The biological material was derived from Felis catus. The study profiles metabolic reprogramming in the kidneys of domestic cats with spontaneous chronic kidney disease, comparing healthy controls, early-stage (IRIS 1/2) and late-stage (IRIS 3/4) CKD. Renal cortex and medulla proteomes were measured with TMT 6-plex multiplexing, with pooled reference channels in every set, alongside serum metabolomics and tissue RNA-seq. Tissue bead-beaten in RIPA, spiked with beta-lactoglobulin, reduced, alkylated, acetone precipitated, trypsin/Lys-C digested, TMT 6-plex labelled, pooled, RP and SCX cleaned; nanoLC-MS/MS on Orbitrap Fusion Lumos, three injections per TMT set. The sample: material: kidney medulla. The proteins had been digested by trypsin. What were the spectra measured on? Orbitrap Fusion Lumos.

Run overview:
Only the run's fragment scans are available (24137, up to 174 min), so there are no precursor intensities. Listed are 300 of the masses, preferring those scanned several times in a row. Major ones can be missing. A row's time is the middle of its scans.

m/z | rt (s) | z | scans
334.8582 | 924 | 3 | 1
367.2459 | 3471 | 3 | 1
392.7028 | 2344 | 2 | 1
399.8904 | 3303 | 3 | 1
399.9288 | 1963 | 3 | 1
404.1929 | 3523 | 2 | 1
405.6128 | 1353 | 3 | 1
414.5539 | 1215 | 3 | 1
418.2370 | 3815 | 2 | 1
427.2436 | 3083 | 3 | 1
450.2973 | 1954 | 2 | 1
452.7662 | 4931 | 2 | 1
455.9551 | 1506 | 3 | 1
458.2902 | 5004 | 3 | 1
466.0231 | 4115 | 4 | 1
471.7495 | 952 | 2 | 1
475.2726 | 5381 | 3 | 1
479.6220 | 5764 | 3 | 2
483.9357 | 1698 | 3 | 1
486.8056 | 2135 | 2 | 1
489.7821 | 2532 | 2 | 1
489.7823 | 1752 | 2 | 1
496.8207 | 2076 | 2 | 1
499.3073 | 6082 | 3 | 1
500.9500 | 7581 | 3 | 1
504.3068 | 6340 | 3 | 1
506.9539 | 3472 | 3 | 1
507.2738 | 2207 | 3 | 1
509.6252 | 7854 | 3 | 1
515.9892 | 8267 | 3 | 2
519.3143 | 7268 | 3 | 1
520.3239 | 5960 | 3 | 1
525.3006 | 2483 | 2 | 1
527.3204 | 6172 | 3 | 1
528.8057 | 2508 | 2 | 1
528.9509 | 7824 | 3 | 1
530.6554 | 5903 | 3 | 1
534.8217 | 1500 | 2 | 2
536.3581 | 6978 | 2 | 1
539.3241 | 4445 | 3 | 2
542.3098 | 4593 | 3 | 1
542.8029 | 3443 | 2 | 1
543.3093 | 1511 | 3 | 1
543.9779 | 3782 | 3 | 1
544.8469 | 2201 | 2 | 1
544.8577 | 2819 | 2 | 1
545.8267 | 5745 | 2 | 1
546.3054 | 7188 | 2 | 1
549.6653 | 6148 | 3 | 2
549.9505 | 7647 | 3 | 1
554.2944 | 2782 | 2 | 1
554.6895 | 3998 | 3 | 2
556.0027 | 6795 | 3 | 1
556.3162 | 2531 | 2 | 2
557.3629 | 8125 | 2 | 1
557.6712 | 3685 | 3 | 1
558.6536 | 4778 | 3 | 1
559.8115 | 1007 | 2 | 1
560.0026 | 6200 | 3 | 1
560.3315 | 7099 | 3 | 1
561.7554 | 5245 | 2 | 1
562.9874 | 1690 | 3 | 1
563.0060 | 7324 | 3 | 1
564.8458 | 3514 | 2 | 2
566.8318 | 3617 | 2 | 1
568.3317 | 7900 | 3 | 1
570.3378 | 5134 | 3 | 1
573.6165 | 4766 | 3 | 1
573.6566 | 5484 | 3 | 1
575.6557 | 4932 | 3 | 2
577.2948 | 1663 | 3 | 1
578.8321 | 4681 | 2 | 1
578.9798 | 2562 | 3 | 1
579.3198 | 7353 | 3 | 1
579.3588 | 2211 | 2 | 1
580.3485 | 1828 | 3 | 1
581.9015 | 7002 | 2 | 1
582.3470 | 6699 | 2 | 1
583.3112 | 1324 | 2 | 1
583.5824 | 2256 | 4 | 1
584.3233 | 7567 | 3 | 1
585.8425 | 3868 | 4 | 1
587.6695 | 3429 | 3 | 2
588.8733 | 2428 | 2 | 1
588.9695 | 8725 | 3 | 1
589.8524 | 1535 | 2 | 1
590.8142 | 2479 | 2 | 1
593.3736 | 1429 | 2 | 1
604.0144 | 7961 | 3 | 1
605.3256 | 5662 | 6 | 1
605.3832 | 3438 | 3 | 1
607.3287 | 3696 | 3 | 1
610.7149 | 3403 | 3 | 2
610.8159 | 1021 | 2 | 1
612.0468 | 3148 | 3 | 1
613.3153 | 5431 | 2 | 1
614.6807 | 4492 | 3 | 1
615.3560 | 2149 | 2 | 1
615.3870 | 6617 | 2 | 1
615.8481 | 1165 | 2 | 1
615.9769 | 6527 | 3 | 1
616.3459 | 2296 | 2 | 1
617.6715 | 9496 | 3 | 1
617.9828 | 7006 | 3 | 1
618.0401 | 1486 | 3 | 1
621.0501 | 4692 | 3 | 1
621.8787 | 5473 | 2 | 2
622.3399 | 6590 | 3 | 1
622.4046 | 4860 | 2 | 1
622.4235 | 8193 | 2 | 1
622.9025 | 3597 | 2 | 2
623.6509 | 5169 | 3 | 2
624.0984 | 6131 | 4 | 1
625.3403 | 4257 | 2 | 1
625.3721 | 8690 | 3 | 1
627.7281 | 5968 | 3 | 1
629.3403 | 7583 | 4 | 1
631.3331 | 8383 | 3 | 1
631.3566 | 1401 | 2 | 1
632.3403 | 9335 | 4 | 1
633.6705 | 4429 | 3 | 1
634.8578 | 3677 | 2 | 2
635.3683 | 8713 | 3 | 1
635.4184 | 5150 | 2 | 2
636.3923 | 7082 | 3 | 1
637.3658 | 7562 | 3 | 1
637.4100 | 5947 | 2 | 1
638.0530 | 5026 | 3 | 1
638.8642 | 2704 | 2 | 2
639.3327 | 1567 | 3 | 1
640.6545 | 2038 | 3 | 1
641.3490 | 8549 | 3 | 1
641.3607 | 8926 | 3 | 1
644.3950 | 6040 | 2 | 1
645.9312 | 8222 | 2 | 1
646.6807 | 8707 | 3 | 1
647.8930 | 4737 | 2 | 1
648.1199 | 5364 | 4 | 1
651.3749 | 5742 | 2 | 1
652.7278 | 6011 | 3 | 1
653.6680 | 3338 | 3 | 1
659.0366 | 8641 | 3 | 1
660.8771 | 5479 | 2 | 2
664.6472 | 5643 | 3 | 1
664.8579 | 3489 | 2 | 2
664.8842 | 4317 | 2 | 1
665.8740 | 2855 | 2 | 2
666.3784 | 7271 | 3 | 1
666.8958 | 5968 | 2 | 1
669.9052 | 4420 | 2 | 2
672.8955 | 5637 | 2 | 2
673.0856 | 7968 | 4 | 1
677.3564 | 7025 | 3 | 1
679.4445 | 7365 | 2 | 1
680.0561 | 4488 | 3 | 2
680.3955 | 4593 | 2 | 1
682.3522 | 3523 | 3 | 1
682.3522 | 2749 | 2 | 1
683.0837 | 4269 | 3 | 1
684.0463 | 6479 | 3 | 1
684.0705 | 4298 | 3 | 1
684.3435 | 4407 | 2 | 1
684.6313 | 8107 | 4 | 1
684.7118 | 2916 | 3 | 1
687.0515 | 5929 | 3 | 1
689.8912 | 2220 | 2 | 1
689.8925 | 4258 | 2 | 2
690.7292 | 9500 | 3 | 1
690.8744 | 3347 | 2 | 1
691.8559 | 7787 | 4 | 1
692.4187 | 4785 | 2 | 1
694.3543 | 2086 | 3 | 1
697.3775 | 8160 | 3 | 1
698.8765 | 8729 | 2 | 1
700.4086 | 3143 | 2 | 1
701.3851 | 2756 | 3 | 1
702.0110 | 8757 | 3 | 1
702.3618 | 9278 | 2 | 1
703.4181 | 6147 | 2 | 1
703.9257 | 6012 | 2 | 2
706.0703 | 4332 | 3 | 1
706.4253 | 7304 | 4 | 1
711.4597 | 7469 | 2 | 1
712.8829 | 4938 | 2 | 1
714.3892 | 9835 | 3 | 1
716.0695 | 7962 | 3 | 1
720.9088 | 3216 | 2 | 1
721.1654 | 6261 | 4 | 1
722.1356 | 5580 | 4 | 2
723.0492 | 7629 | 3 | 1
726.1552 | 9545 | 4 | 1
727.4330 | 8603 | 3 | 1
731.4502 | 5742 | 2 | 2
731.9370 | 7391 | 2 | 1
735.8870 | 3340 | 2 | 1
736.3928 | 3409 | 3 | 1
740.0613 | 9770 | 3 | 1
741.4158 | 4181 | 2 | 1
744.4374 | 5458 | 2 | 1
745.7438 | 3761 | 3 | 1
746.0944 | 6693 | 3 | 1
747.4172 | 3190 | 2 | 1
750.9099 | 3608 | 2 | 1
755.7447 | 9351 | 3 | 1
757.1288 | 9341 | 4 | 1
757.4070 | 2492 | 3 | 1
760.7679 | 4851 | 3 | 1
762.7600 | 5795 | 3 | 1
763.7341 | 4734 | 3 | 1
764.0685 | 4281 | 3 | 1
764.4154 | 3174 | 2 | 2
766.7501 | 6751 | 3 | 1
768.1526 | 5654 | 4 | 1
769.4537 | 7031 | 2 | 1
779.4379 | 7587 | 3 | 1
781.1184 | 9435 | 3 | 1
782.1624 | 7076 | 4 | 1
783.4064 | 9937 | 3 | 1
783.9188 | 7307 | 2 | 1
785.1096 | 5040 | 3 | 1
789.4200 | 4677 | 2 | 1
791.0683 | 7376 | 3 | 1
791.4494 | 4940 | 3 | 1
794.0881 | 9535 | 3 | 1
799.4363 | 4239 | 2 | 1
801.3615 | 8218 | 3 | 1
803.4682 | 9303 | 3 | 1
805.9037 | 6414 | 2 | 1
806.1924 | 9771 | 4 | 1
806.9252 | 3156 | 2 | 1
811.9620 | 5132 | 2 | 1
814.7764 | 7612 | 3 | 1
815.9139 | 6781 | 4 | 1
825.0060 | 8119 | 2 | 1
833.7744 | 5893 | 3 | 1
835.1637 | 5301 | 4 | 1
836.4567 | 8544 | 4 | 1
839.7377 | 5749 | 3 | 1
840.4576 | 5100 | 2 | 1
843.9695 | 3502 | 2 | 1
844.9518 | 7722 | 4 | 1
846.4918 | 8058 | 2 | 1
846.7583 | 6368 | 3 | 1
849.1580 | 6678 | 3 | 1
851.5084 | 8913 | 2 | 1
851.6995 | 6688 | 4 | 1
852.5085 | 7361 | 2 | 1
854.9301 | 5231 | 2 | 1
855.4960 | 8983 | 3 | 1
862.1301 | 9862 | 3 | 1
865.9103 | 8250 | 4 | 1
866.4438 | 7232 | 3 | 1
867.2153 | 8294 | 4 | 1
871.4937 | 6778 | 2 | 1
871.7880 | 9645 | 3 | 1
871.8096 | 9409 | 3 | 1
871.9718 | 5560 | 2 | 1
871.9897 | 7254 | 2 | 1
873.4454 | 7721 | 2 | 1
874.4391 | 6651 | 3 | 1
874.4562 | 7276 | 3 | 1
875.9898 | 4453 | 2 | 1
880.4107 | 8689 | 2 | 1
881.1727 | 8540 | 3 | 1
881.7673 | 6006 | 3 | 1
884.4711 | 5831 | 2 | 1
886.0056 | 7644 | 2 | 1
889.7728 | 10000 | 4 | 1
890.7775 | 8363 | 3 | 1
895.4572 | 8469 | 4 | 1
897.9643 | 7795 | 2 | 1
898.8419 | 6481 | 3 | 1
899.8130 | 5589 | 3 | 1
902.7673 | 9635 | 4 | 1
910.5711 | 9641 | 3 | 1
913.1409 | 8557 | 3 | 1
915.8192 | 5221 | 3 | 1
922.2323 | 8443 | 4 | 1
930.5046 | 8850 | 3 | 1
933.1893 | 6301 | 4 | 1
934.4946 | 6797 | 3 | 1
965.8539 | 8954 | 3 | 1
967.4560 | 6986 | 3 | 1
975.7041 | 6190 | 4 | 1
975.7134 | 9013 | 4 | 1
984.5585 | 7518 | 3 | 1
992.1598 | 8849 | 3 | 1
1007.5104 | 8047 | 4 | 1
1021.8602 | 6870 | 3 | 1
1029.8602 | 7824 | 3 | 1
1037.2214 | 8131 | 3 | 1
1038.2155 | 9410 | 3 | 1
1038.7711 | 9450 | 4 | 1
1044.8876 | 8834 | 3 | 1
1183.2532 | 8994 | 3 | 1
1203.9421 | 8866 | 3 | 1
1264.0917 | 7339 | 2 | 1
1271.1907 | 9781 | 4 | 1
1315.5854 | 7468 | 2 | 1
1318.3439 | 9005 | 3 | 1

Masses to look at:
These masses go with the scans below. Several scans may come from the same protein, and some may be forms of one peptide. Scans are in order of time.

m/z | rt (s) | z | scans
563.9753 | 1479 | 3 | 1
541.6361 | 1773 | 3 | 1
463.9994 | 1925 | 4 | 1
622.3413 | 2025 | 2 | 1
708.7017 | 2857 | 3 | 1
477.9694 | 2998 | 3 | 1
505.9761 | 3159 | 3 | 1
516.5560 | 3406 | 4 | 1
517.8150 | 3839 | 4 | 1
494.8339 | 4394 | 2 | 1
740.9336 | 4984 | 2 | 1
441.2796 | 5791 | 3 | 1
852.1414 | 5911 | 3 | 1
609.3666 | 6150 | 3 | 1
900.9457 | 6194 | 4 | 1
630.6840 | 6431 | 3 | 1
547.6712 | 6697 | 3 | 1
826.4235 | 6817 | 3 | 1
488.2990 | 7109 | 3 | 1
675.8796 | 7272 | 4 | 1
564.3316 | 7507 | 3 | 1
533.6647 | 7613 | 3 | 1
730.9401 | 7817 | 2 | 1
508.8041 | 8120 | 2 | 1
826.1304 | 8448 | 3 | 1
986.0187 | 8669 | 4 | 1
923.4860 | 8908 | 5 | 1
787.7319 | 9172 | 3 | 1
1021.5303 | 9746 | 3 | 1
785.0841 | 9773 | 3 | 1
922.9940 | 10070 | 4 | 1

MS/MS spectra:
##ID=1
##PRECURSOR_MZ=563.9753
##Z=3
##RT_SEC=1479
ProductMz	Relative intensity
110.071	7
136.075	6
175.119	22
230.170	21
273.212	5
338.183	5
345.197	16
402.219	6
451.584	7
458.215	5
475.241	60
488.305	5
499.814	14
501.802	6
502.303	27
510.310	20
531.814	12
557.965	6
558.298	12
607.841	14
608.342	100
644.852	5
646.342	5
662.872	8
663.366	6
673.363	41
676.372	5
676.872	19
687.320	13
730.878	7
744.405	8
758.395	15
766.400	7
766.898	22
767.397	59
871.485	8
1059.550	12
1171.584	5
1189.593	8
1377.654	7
Identified fragments:
m/z 175.12: y1 +R
m/z 338.18: y2 +Y
m/z 475.24: y3 +H
m/z 687.32: y5 +PD
m/z 644.85: y8(2+) +PFK(tmt)
m/z 673.36: y9(2+) +G
m/z 345.20: b1 +(tmt)-D
m/z 402.22: b2 +G
m/z 646.34: b4 +PF
m/z 502.30: b5(2+) +K(tmt)
m/z 608.34: b7(2+) +PD
m/z 676.87: b8(2+) +H
m/z 458.22: y3-NH3
m/z 558.30: prec-NH3(3+)
m/z 110.07: imm. H
m/z 136.08: imm. Y
m/z 230.17: intact tag
ID: (tmt)-DGPFK(tmt)PDHYR - near certain, 99%

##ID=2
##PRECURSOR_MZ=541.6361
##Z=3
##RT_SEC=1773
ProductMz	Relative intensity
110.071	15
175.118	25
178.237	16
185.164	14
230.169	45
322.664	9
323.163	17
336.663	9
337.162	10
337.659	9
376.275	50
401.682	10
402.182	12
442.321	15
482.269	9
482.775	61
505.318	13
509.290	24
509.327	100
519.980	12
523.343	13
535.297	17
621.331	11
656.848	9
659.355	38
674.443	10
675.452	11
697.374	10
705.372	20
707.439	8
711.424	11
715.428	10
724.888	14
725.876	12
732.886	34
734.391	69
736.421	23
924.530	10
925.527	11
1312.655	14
Identified fragments:
m/z 175.12: y1 +R
m/z 482.78: y6(2+)
m/z 659.36: b4
m/z 724.89: b9(2+)
m/z 715.43: y4-NH3
m/z 230.17: intact tag
ID: (tmt)-SLNDMTAK(tmt)ER - toss-up, 60%

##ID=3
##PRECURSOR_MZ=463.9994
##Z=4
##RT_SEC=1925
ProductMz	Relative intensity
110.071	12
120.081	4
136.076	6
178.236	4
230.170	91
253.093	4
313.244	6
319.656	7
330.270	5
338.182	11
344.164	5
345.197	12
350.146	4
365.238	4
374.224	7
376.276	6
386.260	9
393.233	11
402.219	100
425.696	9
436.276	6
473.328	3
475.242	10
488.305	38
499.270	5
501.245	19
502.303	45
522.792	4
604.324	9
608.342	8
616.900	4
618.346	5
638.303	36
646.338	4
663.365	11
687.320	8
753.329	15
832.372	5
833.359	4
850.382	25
Against scan 1, this peptide measures about 163.06 Da heavier. Shared peaks include scan 1's b1, b2, b4, b5(2+) and b7(2+). Shifted by that mass: scan 1's y1 to 338.18 (y2 here), y2 to 501.25 (y3 here), y3 to 638.30 (y4 here), y5 to 850.38 (y6 here).
Identified fragments:
m/z 338.18: y2 +RY
m/z 501.25: y3 +Y
m/z 638.30: y4 +H
m/z 319.66: y4(2+)
m/z 753.33: y5 +D
m/z 850.38: y6 +P
m/z 425.70: y6(2+)
m/z 604.32: y7(2+) +K(tmt)
m/z 345.20: b1 +(tmt)-D
m/z 402.22: b2 +G
m/z 499.27: b3 +P
m/z 646.34: b4 +F
m/z 502.30: b5(2+) +K(tmt)
m/z 608.34: b7(2+) +PD
m/z 832.37: y6-H2O
m/z 833.36: y6-NH3
m/z 374.22: a2
m/z 618.35: a4
m/z 253.09: int. DH
m/z 350.15: int. PDH
m/z 110.07: imm. H
m/z 120.08: imm. F
m/z 136.08: imm. Y
m/z 230.17: intact tag
ID: (tmt)-DGPFK(tmt)PDHYRY - near certain, 99%

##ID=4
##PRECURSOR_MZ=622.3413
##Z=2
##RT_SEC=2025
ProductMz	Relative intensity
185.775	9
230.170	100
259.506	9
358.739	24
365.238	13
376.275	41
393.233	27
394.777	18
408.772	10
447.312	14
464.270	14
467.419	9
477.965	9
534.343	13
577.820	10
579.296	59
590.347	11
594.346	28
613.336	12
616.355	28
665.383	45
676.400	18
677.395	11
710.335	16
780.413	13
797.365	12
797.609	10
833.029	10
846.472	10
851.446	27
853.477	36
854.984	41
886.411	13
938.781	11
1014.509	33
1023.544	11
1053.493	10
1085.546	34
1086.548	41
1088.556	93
Identified fragments:
m/z 376.28: y1 +K(tmt)
m/z 447.31: y2 +A
m/z 534.34: y3 +S
m/z 665.38: y4 +M
m/z 780.41: y5 +D
m/z 851.45: y6 +A
m/z 393.23: b1 +(tmt)-Y
m/z 464.27: b2 +A
m/z 579.30: b3 +D
m/z 710.34: b4 +M
m/z 797.37: b5 +S
m/z 365.24: a1
m/z 613.34: prec-H2O(2+)
m/z 230.17: intact tag
ID: (tmt)-YADMSAK(tmt) - near certain, 99%

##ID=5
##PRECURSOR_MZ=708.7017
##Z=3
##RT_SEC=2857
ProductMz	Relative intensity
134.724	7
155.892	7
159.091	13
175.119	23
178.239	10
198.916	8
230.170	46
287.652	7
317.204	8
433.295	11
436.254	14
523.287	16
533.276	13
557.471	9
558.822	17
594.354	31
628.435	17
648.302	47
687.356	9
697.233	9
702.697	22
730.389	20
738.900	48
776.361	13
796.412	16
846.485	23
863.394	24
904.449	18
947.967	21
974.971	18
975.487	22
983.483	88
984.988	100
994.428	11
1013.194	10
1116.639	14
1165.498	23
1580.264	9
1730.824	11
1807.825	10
Identified fragments:
m/z 175.12: y1 +R
m/z 738.90: y10(2+)
m/z 796.41: y11(2+) +D
m/z 904.45: y13(2+) +SE
m/z 317.20: b1 +(tmt)-S
m/z 533.28: b3 +SE
m/z 648.30: b4 +D
m/z 776.36: b5 +Q
m/z 863.39: b6 +S
m/z 994.43: b7 +M
m/z 1165.50: b9 +GN
m/z 975.49: b13(2+)
m/z 628.44: y3-NH3
m/z 730.39: y10-NH3(2+)
m/z 702.70: prec-H2O(3+)
m/z 159.09: imm. W
m/z 230.17: intact tag
ID: (tmt)-SSEDQSMGNWQIK(tmt)R - near certain, 99%

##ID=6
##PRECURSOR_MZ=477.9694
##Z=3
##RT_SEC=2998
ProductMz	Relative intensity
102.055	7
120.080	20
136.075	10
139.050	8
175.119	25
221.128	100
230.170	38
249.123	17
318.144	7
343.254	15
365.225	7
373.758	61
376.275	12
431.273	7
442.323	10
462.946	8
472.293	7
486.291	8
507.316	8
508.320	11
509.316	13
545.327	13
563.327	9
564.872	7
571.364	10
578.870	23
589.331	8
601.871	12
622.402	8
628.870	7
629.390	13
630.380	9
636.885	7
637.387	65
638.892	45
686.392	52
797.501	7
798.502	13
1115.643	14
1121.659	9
Identified fragments:
m/z 175.12: y1 +R
m/z 373.76: y4(2+) +LK(tmt)T
m/z 431.27: y5(2+) +D
m/z 545.33: y7(2+) +VE
m/z 343.25: b1 +(tmt)-L
m/z 442.32: b2 +V
m/z 571.36: b3 +E
m/z 686.39: b4 +D
m/z 578.87: b6(2+) +LK(tmt)
m/z 629.39: b7(2+) +T
m/z 472.29: prec-NH3(3+)
m/z 102.06: imm. E
m/z 230.17: intact tag
ID: (tmt)-LVEDLK(tmt)TR - near certain, 99%

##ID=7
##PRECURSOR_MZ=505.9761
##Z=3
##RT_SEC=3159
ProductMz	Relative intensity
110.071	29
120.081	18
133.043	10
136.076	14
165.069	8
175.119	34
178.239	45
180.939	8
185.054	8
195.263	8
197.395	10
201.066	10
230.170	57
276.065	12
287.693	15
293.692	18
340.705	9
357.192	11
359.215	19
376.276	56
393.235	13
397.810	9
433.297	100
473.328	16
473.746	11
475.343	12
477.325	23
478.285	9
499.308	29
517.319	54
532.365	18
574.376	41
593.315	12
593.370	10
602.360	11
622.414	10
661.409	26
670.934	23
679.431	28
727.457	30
Identified fragments:
m/z 376.28: y1 +K(tmt)
m/z 477.33: y2 +T
m/z 574.38: y3 +P
m/z 287.69: y3(2+)
m/z 661.41: y4 +S
m/z 517.32: b3 +(tmt)-VTS
m/z 727.46: b5 +PL
m/z 499.31: b3-H2O
m/z 230.17: intact tag
ID: (tmt)-VTSPLQSPTK(tmt) - near certain, 99%

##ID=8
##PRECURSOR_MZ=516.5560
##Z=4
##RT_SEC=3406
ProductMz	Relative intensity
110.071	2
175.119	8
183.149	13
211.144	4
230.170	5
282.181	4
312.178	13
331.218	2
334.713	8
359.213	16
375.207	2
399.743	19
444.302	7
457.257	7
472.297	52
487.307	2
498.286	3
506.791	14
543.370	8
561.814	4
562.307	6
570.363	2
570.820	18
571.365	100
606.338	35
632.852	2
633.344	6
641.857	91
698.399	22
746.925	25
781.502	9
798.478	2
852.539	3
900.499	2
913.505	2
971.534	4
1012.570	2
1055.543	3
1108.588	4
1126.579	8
Identified fragments:
m/z 175.12: y1 +R
m/z 312.18: y2 +H
m/z 798.48: y4 +K(tmt)E
m/z 399.74: y4(2+)
m/z 913.51: y5 +D
m/z 457.26: y5(2+)
m/z 1012.57: y6 +V
m/z 506.79: y6(2+)
m/z 570.82: y7(2+) +Q
m/z 606.34: y8(2+) +A
m/z 641.86: y9(2+) +A
m/z 698.40: y10(2+) +I
m/z 746.93: y11(2+) +P
m/z 498.29: y11(3+)
m/z 359.21: b1 +(tmt)-E
m/z 472.30: b2 +L
m/z 571.37: b3 +V
m/z 781.50: b5 +PI
m/z 852.54: b6 +A
m/z 561.81: y7-H2O(2+)
m/z 562.31: y7-NH3(2+)
m/z 632.85: y9-H2O(2+)
m/z 633.34: y9-NH3(2+)
m/z 331.22: a1
m/z 444.30: a2
m/z 543.37: a3
m/z 183.15: int. PI-CO
m/z 211.14: int. PI
m/z 282.18: int. PIA
m/z 487.31: int. K(tmt)E
m/z 110.07: imm. H
m/z 230.17: intact tag
ID: (tmt)-ELVPIAAQVDK(tmt)EHR - near certain, 99%

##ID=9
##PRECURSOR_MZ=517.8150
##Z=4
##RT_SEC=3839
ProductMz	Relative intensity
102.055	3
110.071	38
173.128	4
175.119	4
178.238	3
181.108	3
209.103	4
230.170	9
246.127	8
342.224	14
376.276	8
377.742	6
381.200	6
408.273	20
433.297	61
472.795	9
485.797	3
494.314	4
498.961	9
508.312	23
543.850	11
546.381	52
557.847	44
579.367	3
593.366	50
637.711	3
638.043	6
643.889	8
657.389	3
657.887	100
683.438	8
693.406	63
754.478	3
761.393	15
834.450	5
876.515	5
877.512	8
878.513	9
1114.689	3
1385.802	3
Identified fragments:
m/z 376.28: y1 +K(tmt)
m/z 433.30: y2 +G
m/z 546.38: y3 +L
m/z 683.44: y4 +H
m/z 342.22: y4(2+)
m/z 754.48: y5 +A
m/z 377.74: y5(2+)
m/z 408.27: b3(2+) +(tmt)-K(tmt)LD
m/z 472.80: b4(2+) +E
m/z 508.31: b5(2+) +A
m/z 1114.69: b6 +V
m/z 557.85: b6(2+)
m/z 593.37: b7(2+) +A
m/z 657.89: b8(2+) +E
m/z 1385.80: b9 +A
m/z 693.41: b9(2+)
m/z 181.11: int. AH-CO
m/z 209.10: int. AH
m/z 102.06: imm. E
m/z 110.07: imm. H
m/z 230.17: intact tag
ID: (tmt)-K(tmt)LDEAVAEAHLGK(tmt) - near certain, 99%

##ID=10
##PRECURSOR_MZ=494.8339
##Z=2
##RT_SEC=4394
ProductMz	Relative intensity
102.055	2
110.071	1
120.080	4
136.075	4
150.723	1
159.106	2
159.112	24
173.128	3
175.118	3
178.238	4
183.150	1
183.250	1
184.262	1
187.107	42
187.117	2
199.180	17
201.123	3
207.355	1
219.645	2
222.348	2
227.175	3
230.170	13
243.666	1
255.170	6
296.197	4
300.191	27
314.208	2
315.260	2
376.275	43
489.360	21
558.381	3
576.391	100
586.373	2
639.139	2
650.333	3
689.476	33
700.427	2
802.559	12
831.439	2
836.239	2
Identified fragments: none
ID: no confident match

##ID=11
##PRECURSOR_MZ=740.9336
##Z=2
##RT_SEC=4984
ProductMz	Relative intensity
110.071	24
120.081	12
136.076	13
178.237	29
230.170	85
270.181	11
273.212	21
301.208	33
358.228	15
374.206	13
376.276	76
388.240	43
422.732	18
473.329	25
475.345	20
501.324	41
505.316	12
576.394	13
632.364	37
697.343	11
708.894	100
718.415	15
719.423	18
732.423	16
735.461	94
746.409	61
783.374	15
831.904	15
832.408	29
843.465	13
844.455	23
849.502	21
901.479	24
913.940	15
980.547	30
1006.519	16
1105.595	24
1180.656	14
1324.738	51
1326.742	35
Identified fragments:
m/z 376.28: y1 +K(tmt)
m/z 475.35: y2 +V
m/z 735.46: y4 +PY
m/z 849.50: y5 +N
m/z 980.55: y6 +M
m/z 1180.66: y8 +SI
m/z 301.21: b1 +(tmt)-A
m/z 388.24: b2 +S
m/z 501.32: b3 +I
m/z 632.36: b4 +M
m/z 746.41: b5 +N
m/z 843.47: b6 +P
m/z 1006.52: b7 +Y
m/z 1105.60: b8 +V
m/z 273.21: a1
m/z 473.33: a3
m/z 718.42: a5
m/z 732.42: prec-NH3(2+)
m/z 136.08: imm. Y
m/z 230.17: intact tag
ID: (tmt)-ASIMNPYVK(tmt) - near certain, 99%

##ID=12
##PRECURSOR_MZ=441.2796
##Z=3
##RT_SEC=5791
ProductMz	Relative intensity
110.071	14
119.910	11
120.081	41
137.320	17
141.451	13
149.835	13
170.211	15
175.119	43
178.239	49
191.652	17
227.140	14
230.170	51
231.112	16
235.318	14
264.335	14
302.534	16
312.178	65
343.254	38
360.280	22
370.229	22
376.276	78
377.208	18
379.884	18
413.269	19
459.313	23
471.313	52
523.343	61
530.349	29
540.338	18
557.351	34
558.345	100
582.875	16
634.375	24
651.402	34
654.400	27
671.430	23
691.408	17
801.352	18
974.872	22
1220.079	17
Identified fragments:
m/z 376.28: y1 +K(tmt)
m/z 523.34: y2 +F
m/z 651.40: y3 +Q
m/z 343.25: b1 +(tmt)-L
m/z 471.31: b2 +Q
m/z 558.35: b3 +S
m/z 671.43: b4 +I
m/z 634.38: y3-NH3
m/z 540.34: b3-H2O
m/z 654.40: b4-NH3
m/z 530.35: a3
m/z 120.08: imm. F
m/z 230.17: intact tag
ID: (tmt)-LQSIQFK(tmt) - near certain, 99%

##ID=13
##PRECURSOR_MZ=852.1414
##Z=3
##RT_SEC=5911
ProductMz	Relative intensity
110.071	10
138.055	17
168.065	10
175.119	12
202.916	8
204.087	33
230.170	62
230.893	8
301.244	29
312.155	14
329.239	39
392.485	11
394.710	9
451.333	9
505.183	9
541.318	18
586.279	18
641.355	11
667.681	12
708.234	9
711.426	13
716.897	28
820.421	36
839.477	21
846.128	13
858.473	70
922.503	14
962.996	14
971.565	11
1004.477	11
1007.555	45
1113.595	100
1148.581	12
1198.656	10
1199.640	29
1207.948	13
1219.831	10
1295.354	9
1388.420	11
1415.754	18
Identified fragments:
m/z 175.12: y1 +R
m/z 586.28: y5
m/z 716.90: y14(2+)
m/z 858.47: y17(2+) +PSV
m/z 922.50: y18(2+) +Q
m/z 1007.56: y20(2+) +VA
m/z 329.24: b1 +(tmt)-V
m/z 541.32: b3 +PN(deam)
m/z 711.43: b5 +VA
m/z 839.48: b6 +Q
m/z 1415.75: y14-NH3
m/z 301.24: a1
m/z 312.16: int. PN(deam)V
m/z 230.17: intact tag
ID: (tmt)-VPN(deam)VAQPSVPVAAGPVVRPC(cam)PGR - very likely, 90%

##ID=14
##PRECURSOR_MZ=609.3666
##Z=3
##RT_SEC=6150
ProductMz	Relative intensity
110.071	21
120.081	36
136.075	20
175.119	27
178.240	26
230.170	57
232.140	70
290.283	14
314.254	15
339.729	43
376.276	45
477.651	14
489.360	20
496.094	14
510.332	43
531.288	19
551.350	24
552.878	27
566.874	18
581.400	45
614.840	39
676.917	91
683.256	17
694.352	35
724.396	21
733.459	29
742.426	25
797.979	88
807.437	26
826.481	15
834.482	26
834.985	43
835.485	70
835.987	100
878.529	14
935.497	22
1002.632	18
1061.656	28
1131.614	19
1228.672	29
Identified fragments:
m/z 175.12: y1 +R
m/z 232.14: y2 +G
m/z 531.29: y5 +GIE
m/z 694.35: y6 +Y
m/z 807.44: y7 +I
m/z 935.50: y8 +Q
m/z 1131.61: y10 +PV
m/z 1228.67: y11 +P
m/z 614.84: y11(2+)
m/z 742.43: y13(2+) +VR
m/z 510.33: b7(2+)
m/z 566.87: b8(2+) +I
m/z 676.92: b10(2+) +YG
m/z 733.46: b11(2+) +I
m/z 797.98: b12(2+) +E
m/z 581.40: b3-NH3
m/z 339.73: b4-NH3(2+)
m/z 1002.63: b7-NH3
m/z 136.08: imm. Y
m/z 230.17: intact tag
ID: (tmt)-LVRPPVQIYGIEGR - near certain, 99%

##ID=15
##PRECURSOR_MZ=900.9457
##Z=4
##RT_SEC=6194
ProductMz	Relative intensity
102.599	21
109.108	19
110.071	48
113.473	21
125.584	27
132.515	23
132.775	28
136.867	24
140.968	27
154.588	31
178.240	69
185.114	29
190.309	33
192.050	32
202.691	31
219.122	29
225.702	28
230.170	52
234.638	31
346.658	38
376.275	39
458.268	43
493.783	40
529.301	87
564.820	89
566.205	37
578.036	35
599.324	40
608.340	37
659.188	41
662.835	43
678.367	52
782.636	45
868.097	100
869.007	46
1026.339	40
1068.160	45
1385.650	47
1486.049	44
Identified fragments:
m/z 1385.65: y11
m/z 458.27: b8(2+)
m/z 493.78: b9(2+) +A
m/z 529.30: b10(2+) +A
m/z 564.82: b11(2+) +A
m/z 608.34: b12(2+) +S
m/z 599.32: b12-H2O(2+)
m/z 678.37: b14-H2O(2+)
m/z 110.07: imm. H
m/z 230.17: intact tag
ID: (tmt)-RAAASSAAAAASASASSPAGGGGEALELLEHC(cam)GVC(cam)R as its M+1 isotope - toss-up, 60%

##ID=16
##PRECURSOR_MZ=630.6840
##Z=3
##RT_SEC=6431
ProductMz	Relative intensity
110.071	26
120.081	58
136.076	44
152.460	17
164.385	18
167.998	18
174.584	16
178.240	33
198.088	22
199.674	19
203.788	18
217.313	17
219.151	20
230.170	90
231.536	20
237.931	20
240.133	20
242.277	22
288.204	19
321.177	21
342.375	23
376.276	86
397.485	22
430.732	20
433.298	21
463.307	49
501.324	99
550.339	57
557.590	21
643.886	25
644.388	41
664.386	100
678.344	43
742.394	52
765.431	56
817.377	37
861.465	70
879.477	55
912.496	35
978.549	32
Identified fragments:
m/z 376.28: y1 +K(tmt)
m/z 463.31: y2 +S
m/z 550.34: y3 +S
m/z 765.43: y5 +TN
m/z 912.50: y6 +F
m/z 501.32: b3 +(tmt)-ASI
m/z 664.39: b4 +Y
m/z 879.48: b6 +QS
m/z 978.55: b7 +V
m/z 861.47: b6-H2O
m/z 120.08: imm. F
m/z 136.08: imm. Y
m/z 230.17: intact tag
ID: (tmt)-ASIYQSVFTNSSK(tmt) - near certain, 99%

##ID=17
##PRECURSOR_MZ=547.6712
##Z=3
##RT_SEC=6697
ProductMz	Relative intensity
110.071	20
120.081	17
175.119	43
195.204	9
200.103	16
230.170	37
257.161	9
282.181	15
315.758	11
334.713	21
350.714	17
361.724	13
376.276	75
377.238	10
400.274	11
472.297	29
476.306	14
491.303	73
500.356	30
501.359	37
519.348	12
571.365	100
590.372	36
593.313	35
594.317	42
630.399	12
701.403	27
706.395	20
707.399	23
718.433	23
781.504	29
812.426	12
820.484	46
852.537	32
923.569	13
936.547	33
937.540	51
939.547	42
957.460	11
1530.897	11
Compared with scan 8, the neutral mass is about 422.20 Da lighter. The peaks in common include scan 8's b2, b3, b5 and b6. Moved by the same mass: that scan's y4 to 376.28 (y1 here), y5 to 491.30 (y2 here), y6 to 590.37 (y3 here).
Identified fragments:
m/z 376.28: y1 +K(tmt)
m/z 491.30: y2 +D
m/z 590.37: y3 +V
m/z 718.43: y4 +Q
m/z 472.30: b2 +(tmt)-EL
m/z 571.37: b3 +V
m/z 781.50: b5 +PI
m/z 852.54: b6 +A
m/z 923.57: b7 +A
m/z 701.40: y4-NH3
m/z 350.71: y4-H2O(2+)
m/z 200.10: int. AQ
m/z 282.18: int. PIA
m/z 230.17: intact tag
ID: (tmt)-ELVPIAAQVDK(tmt) - near certain, 99%

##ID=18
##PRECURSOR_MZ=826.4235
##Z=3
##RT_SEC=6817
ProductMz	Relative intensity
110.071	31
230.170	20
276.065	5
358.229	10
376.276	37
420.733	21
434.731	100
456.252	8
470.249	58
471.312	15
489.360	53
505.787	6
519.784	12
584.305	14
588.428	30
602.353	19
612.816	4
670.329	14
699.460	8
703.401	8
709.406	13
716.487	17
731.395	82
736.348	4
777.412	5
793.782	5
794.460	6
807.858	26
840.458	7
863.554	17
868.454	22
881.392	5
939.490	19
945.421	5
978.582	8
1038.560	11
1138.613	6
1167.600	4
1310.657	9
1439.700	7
Identified fragments:
m/z 376.28: y1 +K(tmt)
m/z 489.36: y2 +L
m/z 588.43: y3 +V
m/z 716.49: y4 +Q
m/z 863.55: y5 +F
m/z 978.58: y6 +D
m/z 1138.61: y7 +C(cam)
m/z 1310.66: y9 +GD
m/z 1439.70: y10 +E
m/z 358.23: b1 +(tmt)-Q
m/z 471.31: b2 +L
m/z 602.35: b3 +M
m/z 731.40: b4 +E
m/z 868.45: b5 +H
m/z 434.73: b5(2+)
m/z 939.49: b6 +A
m/z 470.25: b6(2+)
m/z 1038.56: b7 +V
m/z 519.78: b7(2+)
m/z 1167.60: b8 +E
m/z 584.31: b8(2+)
m/z 612.82: b9(2+) +G
m/z 670.33: b10(2+) +D
m/z 807.86: b12(2+) +C(cam)D
m/z 881.39: b13(2+) +F
m/z 945.42: b14(2+) +Q
m/z 699.46: y4-NH3
m/z 703.40: a4
m/z 840.46: a5
m/z 276.07: int. DC(cam)
m/z 110.07: imm. H
m/z 230.17: intact tag
ID: (tmt)-QLMEHAVEGDC(cam)DFQVLK(tmt) - near certain, 99%

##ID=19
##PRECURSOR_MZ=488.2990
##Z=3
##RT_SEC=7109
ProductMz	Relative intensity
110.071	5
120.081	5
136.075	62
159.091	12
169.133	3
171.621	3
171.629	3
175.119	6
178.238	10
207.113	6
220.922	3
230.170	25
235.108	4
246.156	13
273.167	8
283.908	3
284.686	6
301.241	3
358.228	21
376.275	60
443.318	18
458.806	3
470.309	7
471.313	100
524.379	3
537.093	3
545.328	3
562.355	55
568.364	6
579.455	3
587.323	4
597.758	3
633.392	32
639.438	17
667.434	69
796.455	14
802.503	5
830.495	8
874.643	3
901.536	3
Identified fragments:
m/z 376.28: y1 +K(tmt)
m/z 562.36: y2 +W
m/z 633.39: y3 +A
m/z 796.46: y4 +Y
m/z 358.23: b2 +(tmt)-AG
m/z 471.31: b3 +I
m/z 568.36: b4 +P
m/z 667.43: b5 +V
m/z 830.50: b6 +Y
m/z 901.54: b7 +A
m/z 545.33: y2-NH3
m/z 273.17: y2-NH3(2+)
m/z 443.32: a3
m/z 639.44: a5
m/z 802.50: a6
m/z 207.11: int. YA-CO
m/z 235.11: int. YA
m/z 136.08: imm. Y
m/z 159.09: imm. W
m/z 230.17: intact tag
ID: (tmt)-AGIPVYAWK(tmt) - near certain, 99%

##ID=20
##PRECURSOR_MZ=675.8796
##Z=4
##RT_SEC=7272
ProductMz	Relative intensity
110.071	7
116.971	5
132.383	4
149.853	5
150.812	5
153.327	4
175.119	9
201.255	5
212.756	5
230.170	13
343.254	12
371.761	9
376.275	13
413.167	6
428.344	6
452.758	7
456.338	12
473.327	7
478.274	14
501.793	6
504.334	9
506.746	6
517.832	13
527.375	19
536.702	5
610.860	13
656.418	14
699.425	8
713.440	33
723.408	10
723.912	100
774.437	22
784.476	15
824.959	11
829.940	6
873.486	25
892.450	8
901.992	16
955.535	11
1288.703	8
Identified fragments:
m/z 175.12: y1 +R
m/z 517.83: y6(2+)
m/z 610.86: y8(2+) +AD
m/z 723.91: y10(2+) +PE
m/z 774.44: y11(2+) +T
m/z 824.96: y12(2+) +T
m/z 873.49: y13(2+) +P
m/z 901.99: y14(2+) +G
m/z 343.25: b1 +(tmt)-I
m/z 456.34: b2 +I
m/z 527.38: b3 +A
m/z 656.42: b4 +E
m/z 713.44: b5 +G
m/z 784.48: b6 +A
m/z 955.54: b8 +NG
m/z 428.34: a2
m/z 413.17: int. PEAD
m/z 230.17: intact tag
ID: (tmt)-IIAEGANGPTTPEADK(tmt)IFLER - near certain, 99%

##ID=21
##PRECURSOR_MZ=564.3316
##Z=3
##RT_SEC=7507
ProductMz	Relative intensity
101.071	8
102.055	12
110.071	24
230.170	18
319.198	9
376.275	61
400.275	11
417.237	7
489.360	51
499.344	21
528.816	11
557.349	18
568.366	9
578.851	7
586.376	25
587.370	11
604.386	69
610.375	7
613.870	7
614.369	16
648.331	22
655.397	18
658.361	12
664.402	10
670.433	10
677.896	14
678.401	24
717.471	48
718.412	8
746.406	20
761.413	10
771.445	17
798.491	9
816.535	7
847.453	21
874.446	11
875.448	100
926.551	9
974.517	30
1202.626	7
Identified fragments:
m/z 376.28: y1 +K(tmt)
m/z 489.36: y2 +L
m/z 604.39: y3 +D
m/z 717.47: y4 +I
m/z 816.54: y5 +V
m/z 400.28: b2 +(tmt)-LG
m/z 499.34: b3 +V
m/z 586.38: b4 +S
m/z 746.41: b5 +C(cam)
m/z 875.45: b6 +E
m/z 974.52: b7 +V
m/z 1202.63: b9 +ID
m/z 568.37: b4-H2O
m/z 718.41: a5
m/z 847.45: a6
m/z 102.06: imm. E
m/z 230.17: intact tag
ID: (tmt)-LGVSC(cam)EVIDLK(tmt) - near certain, 99%

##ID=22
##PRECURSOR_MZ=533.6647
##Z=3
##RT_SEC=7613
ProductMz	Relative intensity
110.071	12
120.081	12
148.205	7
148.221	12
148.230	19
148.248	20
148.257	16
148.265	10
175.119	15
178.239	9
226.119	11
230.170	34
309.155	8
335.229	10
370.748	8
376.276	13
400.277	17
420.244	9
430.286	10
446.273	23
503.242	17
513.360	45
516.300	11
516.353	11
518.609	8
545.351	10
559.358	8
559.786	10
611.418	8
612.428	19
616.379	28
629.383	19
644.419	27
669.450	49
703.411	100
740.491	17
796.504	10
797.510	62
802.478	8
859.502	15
Identified fragments:
m/z 175.12: y1 +R
m/z 446.27: y4 +ASI
m/z 559.36: y5 +L
m/z 616.38: y6 +G
m/z 703.41: y7 +S
m/z 802.48: y8 +V
m/z 859.50: y9 +G
m/z 400.28: b2 +(tmt)-VA
m/z 513.36: b3 +I
m/z 612.43: b4 +V
m/z 669.45: b5 +G
m/z 740.49: b6 +A
m/z 797.51: b7 +G
m/z 230.17: intact tag
ID: (tmt)-VAIVGAGVSGLASIR - near certain, 99%

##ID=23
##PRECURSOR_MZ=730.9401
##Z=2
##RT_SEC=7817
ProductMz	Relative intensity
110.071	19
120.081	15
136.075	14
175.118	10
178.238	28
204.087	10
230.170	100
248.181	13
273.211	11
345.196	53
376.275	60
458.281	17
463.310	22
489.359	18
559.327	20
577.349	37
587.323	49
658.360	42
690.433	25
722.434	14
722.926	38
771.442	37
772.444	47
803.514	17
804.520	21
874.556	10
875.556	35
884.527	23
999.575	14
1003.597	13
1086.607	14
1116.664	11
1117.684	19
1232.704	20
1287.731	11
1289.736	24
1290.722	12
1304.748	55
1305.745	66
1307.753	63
Identified fragments:
m/z 376.28: y1 +K(tmt)
m/z 463.31: y2 +S
m/z 577.35: y3 +N
m/z 690.43: y4 +L
m/z 803.51: y5 +L
m/z 874.56: y6 +A
m/z 1003.60: y7 +E
m/z 345.20: b1 +(tmt)-D
m/z 458.28: b2 +L
m/z 587.32: b3 +E
m/z 658.36: b4 +A
m/z 771.44: b5 +L
m/z 884.53: b6 +L
m/z 559.33: a3
m/z 230.17: intact tag
ID: (tmt)-DLEALLNSK(tmt) - near certain, 99%

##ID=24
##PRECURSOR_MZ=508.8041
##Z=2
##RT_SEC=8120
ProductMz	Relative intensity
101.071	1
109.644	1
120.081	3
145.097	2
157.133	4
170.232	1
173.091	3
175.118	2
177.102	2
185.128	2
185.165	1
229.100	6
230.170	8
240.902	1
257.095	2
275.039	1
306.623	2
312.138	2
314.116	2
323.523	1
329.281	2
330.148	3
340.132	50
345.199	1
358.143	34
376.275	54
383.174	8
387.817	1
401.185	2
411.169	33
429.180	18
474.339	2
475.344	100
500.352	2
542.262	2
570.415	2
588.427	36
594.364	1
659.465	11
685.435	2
Identified fragments:
m/z 376.28: y1 +K(tmt)
m/z 659.47: y4 +IGL
m/z 358.14: b3 +(ac)-M(ox)AP
m/z 340.13: b3-H2O
m/z 330.15: a3
m/z 230.17: intact tag
ID: (ac)-M(ox)APIGLK(tmt) - likely, 80%

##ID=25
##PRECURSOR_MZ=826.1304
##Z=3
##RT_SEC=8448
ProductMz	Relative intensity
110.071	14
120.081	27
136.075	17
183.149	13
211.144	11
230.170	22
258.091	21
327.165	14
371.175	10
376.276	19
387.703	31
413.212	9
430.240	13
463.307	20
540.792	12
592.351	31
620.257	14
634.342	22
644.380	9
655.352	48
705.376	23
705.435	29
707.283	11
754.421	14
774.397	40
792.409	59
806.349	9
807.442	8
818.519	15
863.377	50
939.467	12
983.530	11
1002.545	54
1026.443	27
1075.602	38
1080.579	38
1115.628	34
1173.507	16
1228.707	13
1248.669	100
Identified fragments:
m/z 430.24: y4
m/z 655.35: y6 +PQ
m/z 754.42: y7 +V
m/z 983.53: y9 +TQ
m/z 1080.58: y10 +P
m/z 540.79: y10(2+)
m/z 1248.67: y12 +PA
m/z 634.34: b3 +(tmt)-EFQ
m/z 705.38: b4 +A
m/z 792.41: b5 +S
m/z 1002.55: b7 +PL
m/z 1115.63: b8 +L
m/z 1228.71: b9 +L
m/z 413.21: y4-NH3
m/z 774.40: b5-H2O
m/z 183.15: int. PL-CO
m/z 211.14: int. PL
m/z 327.17: int. PTQ
m/z 120.08: imm. F
m/z 230.17: intact tag
ID: (tmt)-EFQASPLLLPAPTQVPQPTGR - near certain, 99%
Probable co-eluting peptide: (tmt)-C(cam)DDSVGYFVEPC(cam)IIESK(tmt), 3+, precursor 826.08. Ions: y1 376.28, y2 463.31, y3 592.35, b3 620.26, y4 705.44, b4 707.28, b5 806.35, y5 818.52, b6 863.38, b7 1026.44, y7 1075.60, b8 1173.51

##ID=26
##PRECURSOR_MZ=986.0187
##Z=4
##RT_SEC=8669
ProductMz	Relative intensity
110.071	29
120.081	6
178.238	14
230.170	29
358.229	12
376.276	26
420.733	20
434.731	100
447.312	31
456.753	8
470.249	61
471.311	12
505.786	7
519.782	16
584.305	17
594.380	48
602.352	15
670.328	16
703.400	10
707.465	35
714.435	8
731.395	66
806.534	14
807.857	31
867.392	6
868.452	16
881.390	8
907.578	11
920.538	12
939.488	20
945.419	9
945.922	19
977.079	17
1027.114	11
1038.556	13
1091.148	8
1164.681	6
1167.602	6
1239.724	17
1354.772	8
Relative to scan 18, this peptide measures about 1463.80 Da heavier. The peaks in common include that scan's b7(2+), b8, b8(2+), b10(2+), b12(2+), b13(2+), b14(2+) and y1.
Identified fragments:
m/z 376.28: y1 +K(tmt)
m/z 447.31: y2 +A
m/z 594.38: y3 +F
m/z 707.47: y4 +L
m/z 806.53: y5 +V
m/z 907.58: y6 +T
m/z 1239.72: y9 +GQF
m/z 920.54: y12(2+) +K(tmt)QD
m/z 977.08: y13(2+) +L
m/z 358.23: b1 +(tmt)-Q
m/z 471.31: b2 +L
m/z 602.35: b3 +M
m/z 731.40: b4 +E
m/z 868.45: b5 +H
m/z 434.73: b5(2+)
m/z 939.49: b6 +A
m/z 470.25: b6(2+)
m/z 1038.56: b7 +V
m/z 519.78: b7(2+)
m/z 1167.60: b8 +E
m/z 584.31: b8(2+)
m/z 670.33: b10(2+) +GD
m/z 807.86: b12(2+) +C(cam)D
m/z 881.39: b13(2+) +F
m/z 945.42: b14(2+) +Q
m/z 703.40: a4
m/z 714.44: int. LK(tmt)QD
m/z 110.07: imm. H
m/z 120.08: imm. F
m/z 230.17: intact tag
m/z 945.92: b14(2+) isotope
ID: (tmt)-QLMEHAVEGDC(cam)DFQVLK(tmt)QDGQFTVLFAK(tmt) - near certain, 99%

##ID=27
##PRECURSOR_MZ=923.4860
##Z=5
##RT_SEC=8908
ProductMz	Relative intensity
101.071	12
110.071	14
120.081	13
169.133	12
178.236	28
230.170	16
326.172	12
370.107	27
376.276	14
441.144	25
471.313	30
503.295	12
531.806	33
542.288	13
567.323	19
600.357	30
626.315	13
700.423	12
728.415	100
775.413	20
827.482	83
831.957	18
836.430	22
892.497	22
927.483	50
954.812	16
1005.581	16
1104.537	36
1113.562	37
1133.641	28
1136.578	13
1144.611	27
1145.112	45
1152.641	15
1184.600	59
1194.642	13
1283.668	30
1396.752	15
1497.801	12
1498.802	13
Identified fragments:
m/z 542.29: y4
m/z 927.48: y8
m/z 1113.56: y9 +W
m/z 1184.60: y10 +A
m/z 1283.67: y11 +V
m/z 1396.75: y12 +L
m/z 1497.80: y13 +T
m/z 471.31: b3 +(tmt)-AAV
m/z 600.36: b4 +E
m/z 728.42: b5 +Q
m/z 827.48: b6 +V
m/z 1152.64: b9 +PVE
m/z 775.41: b12(2+) +PYH
m/z 831.96: b13(2+) +I
m/z 1144.61: b19(2+)
m/z 700.42: a5
m/z 326.17: int. PVE
m/z 626.32: int. PLSQAE
m/z 101.07: imm. Q
m/z 110.07: imm. H
m/z 230.17: intact tag
m/z 1145.11: b19(2+) isotope
m/z 1498.80: y13 isotope
ID: (tmt)-AAVEQVPVEPYHIPLSQAEVIQEGSDVTLVAWGTQVHVMR as its M+1 isotope - likely, 75%; alternatively (tmt)-AAVEQVPVEPYHIPLSQ(deam)AEVIQEGSDVTLVAWGTQVHVMR - long shot, 5%; alternatively (tmt)-AAVEQVPVEPYHIPLSQAEVIQ(deam)EGSDVTLVAWGTQVHVMR - long shot, 5%

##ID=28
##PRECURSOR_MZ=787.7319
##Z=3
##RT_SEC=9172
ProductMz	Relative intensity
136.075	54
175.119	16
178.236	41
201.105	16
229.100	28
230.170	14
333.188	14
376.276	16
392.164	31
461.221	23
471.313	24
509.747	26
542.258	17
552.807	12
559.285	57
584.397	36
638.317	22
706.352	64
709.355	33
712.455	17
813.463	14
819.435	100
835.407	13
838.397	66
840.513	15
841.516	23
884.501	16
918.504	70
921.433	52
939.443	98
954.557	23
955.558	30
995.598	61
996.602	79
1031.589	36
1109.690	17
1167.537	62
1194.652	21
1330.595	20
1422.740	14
Identified fragments:
m/z 175.12: y1 +R
m/z 333.19: y3 +GT
m/z 559.29: y5 +PE
m/z 706.35: y6 +F
m/z 819.44: y7 +I
m/z 918.50: y8 +V
m/z 1031.59: y9 +L
m/z 1194.65: y10 +Y
m/z 1422.74: y12 +PM
m/z 638.32: b3 +(tmt)-YMN
m/z 709.36: b4 +A
m/z 838.40: b5 +E
m/z 939.44: b6 +T
m/z 1167.54: b8 +PM
m/z 1330.60: b9 +Y
m/z 542.26: y5-NH3
m/z 921.43: b6-H2O
m/z 201.11: int. PM-CO
m/z 229.10: int. PM
m/z 392.16: int. PMY
m/z 136.08: imm. Y
m/z 230.17: intact tag
ID: (tmt)-YMNAETPMYLVIFPEGTR - near certain, 99%

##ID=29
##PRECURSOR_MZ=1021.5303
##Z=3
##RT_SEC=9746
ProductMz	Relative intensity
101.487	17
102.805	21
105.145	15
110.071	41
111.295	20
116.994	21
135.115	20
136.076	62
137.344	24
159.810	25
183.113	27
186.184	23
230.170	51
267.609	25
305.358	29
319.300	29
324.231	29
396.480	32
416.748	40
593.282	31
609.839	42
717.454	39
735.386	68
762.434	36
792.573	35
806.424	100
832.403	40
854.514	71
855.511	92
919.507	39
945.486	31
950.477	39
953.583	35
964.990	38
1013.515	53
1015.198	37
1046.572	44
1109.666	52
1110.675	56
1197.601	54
Identified fragments:
m/z 717.45: y4
m/z 416.75: y5(2+) +D
m/z 609.84: y9(2+)
m/z 735.39: b4
m/z 806.42: b5 +A
m/z 919.51: b6 +I
m/z 1197.60: b8 +YD
m/z 1015.20: prec-H2O(3+)
m/z 136.08: imm. Y
m/z 230.17: intact tag
ID: (tmt)-NYLDAIYDVTVAFEGTIDDK(tmt)GQR as its M+1 isotope - likely, 75%

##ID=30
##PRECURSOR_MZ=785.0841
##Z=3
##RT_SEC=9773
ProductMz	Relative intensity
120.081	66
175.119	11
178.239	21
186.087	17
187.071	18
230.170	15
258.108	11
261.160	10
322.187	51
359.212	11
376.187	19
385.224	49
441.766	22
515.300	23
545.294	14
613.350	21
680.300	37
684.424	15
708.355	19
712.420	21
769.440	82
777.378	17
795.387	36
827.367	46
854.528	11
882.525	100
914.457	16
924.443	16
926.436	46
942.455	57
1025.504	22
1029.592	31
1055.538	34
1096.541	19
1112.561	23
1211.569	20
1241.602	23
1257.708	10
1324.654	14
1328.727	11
Identified fragments:
m/z 175.12: y1 +R
m/z 322.19: y2 +F
m/z 680.30: y6
m/z 827.37: y7 +F
m/z 926.44: y8 +V
m/z 1025.50: y9 +V
m/z 1096.54: y10 +A
m/z 1211.57: y11 +D
m/z 1324.65: y12 +L
m/z 613.35: b4
m/z 712.42: b5 +V
m/z 769.44: b6 +G
m/z 882.53: b7 +L
m/z 1029.59: b8 +F
m/z 1257.71: b10 +LD
m/z 684.42: a5
m/z 854.53: a7
m/z 187.07: int. DA
m/z 261.16: int. LF
m/z 376.19: int. FLD
m/z 120.08: imm. F
m/z 230.17: intact tag
ID: (tmt)-TGPQVGLFLDAVVFGGEDFR - near certain, 99%

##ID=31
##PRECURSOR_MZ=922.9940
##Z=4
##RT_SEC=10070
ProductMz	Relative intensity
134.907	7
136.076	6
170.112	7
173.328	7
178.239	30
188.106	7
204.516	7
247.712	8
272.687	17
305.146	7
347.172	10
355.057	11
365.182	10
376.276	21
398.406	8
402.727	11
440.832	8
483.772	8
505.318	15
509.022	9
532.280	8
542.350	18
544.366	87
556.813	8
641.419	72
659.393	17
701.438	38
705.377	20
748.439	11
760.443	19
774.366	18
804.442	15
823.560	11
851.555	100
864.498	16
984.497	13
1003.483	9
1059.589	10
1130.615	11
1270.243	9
Identified fragments:
m/z 376.28: y1 +K(tmt)
m/z 544.37: y3 +PA
m/z 272.69: y3(2+)
m/z 659.39: y4 +D
m/z 760.44: y5 +T
m/z 1059.59: y8 +AEV
m/z 1130.62: y9 +A
m/z 542.35: b3 +(tmt)-AQL
m/z 641.42: b4 +V
m/z 851.56: b6 +PL
m/z 556.81: y9-H2O(2+)
m/z 823.56: a6
m/z 136.08: imm. Y
ID: (tmt)-AQLVPLPPSTYVEFAVAATDC(cam)VAAEVTDPAK(tmt) - very likely, 90%

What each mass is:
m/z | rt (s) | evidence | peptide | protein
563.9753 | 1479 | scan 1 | (tmt)-DGPFK(tmt)PDHYR | AHCY
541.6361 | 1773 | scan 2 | (tmt)-SLNDMTAK(tmt)ER (uncertain) | ATP5PO, if the peptide is right
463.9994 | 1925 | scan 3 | (tmt)-DGPFK(tmt)PDHYRY | AHCY
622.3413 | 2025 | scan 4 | (tmt)-YADMSAK(tmt) | ATP5PO
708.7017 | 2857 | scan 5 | (tmt)-SSEDQSMGNWQIK(tmt)R | LMNA
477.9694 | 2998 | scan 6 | (tmt)-LVEDLK(tmt)TR | GLUD1
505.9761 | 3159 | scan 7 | (tmt)-VTSPLQSPTK(tmt) | PLEKHA5
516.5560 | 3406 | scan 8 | (tmt)-ELVPIAAQVDK(tmt)EHR | ACADS
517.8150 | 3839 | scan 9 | (tmt)-K(tmt)LDEAVAEAHLGK(tmt) | AHCY
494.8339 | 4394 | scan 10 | not assigned | -
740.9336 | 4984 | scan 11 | (tmt)-ASIMNPYVK(tmt) | ATP5PO
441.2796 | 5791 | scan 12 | (tmt)-LQSIQFK(tmt) | ACADS
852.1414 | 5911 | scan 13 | (tmt)-VPN(deam)VAQPSVPVAAGPVVRPC(cam)PGR | AHSG
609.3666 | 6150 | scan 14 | (tmt)-LVRPPVQIYGIEGR | ATP5PO
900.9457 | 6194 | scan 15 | (tmt)-RAAASSAAAAASASASSPAGGGGEALELLEHC(cam)GVC(cam)R as its M+1 isotope (uncertain) | TRIM28, if the peptide is right
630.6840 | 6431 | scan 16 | (tmt)-ASIYQSVFTNSSK(tmt) | Flavin-containing monooxygenase (A0ABI7WA93)
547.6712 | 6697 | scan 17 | (tmt)-ELVPIAAQVDK(tmt) | ACADS
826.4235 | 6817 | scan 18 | (tmt)-QLMEHAVEGDC(cam)DFQVLK(tmt) | AHSG
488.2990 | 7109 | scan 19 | (tmt)-AGIPVYAWK(tmt) | AHCY
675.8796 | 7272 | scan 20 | (tmt)-IIAEGANGPTTPEADK(tmt)IFLER | GLUD1
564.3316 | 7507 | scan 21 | (tmt)-LGVSC(cam)EVIDLK(tmt) | BCKDHB
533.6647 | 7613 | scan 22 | (tmt)-VAIVGAGVSGLASIR | Flavin-containing monooxygenase (A0ABI7WA93)
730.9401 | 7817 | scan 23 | (tmt)-DLEALLNSK(tmt) | LMNA
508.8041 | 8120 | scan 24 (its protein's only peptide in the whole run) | (ac)-M(ox)APIGLK(tmt) (uncertain) | STXBP1, if the peptide is right (rests on one peptide)
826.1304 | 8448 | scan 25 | (tmt)-EFQASPLLLPAPTQVPQPTGR | CCDC22
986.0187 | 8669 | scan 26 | (tmt)-QLMEHAVEGDC(cam)DFQVLK(tmt)QDGQFTVLFAK(tmt) | AHSG
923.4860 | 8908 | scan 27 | (tmt)-AAVEQVPVEPYHIPLSQAEVIQEGSDVTLVAWGTQVHVMR as its M+1 isotope (uncertain) | BCKDHB
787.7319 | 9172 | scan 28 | (tmt)-YMNAETPMYLVIFPEGTR | AGPAT5
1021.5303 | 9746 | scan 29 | (tmt)-NYLDAIYDVTVAFEGTIDDK(tmt)GQR as its M+1 isotope (uncertain) | AGPAT5, if the peptide is right
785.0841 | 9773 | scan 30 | (tmt)-TGPQVGLFLDAVVFGGEDFR | CLYBL
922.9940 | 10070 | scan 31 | (tmt)-AQLVPLPPSTYVEFAVAATDC(cam)VAAEVTDPAK(tmt) | AHSG

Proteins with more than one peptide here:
- Scans 1, 3, 9 and 19: 4 peptides of S-adenosyl-L-homocysteine hydrolase NAD binding domain-containing protein (AHCY, A0ABI7Z0G6). These scans cover residues 103-111, 397-409 and 430-440 of its 440 residues.
- Scans 4, 11 and 14: 3 peptides of ATP synthase peripheral stalk subunit OSCP, mitochondrial (ATP5PO, A0ABI7YNG7). These scans cover residues 27-40, 76-84 and 193-199 of its 214 residues. Scan 2 may belong here too.
- Scans 5 and 23: 2 peptides of Lamin A/C (LMNA, A0ABI7X8J7). These scans cover residues 136-144 and 458-471 of its 634 residues.
- Scans 6 and 20: 2 peptides of Glutamate dehydrogenase 1, mitochondrial (GLUD1, A0ABI7WMV6). These scans cover residues 92-99 and 407-427 of its 565 residues.
- Scans 8, 12 and 17: 3 peptides of short-chain acyl-CoA dehydrogenase (ACADS, A0ABI7YVR7). These scans cover residues 52-65 and 307-313 of its 412 residues.
- Scans 13, 18, 26 and 31: 4 peptides of Alpha-2-HS-glycoprotein (AHSG, A0ABI7YYG7). These scans cover residues 104-131, 188-218 and 333-355 of its 361 residues.
- Scans 16 and 22: 2 peptides of Flavin-containing monooxygenase (LOC101086441, A0ABI7WA93). These scans cover residues 5-19 and 52-64 of its 532 residues.
- Scans 21 and 27: 2 peptides of 3-methyl-2-oxobutanoate dehydrogenase (2-methylpropanoyl-transferring) (BCKDHB, A0ABI7XGS7). These scans cover residues 282-321 and 331-341 of its 428 residues.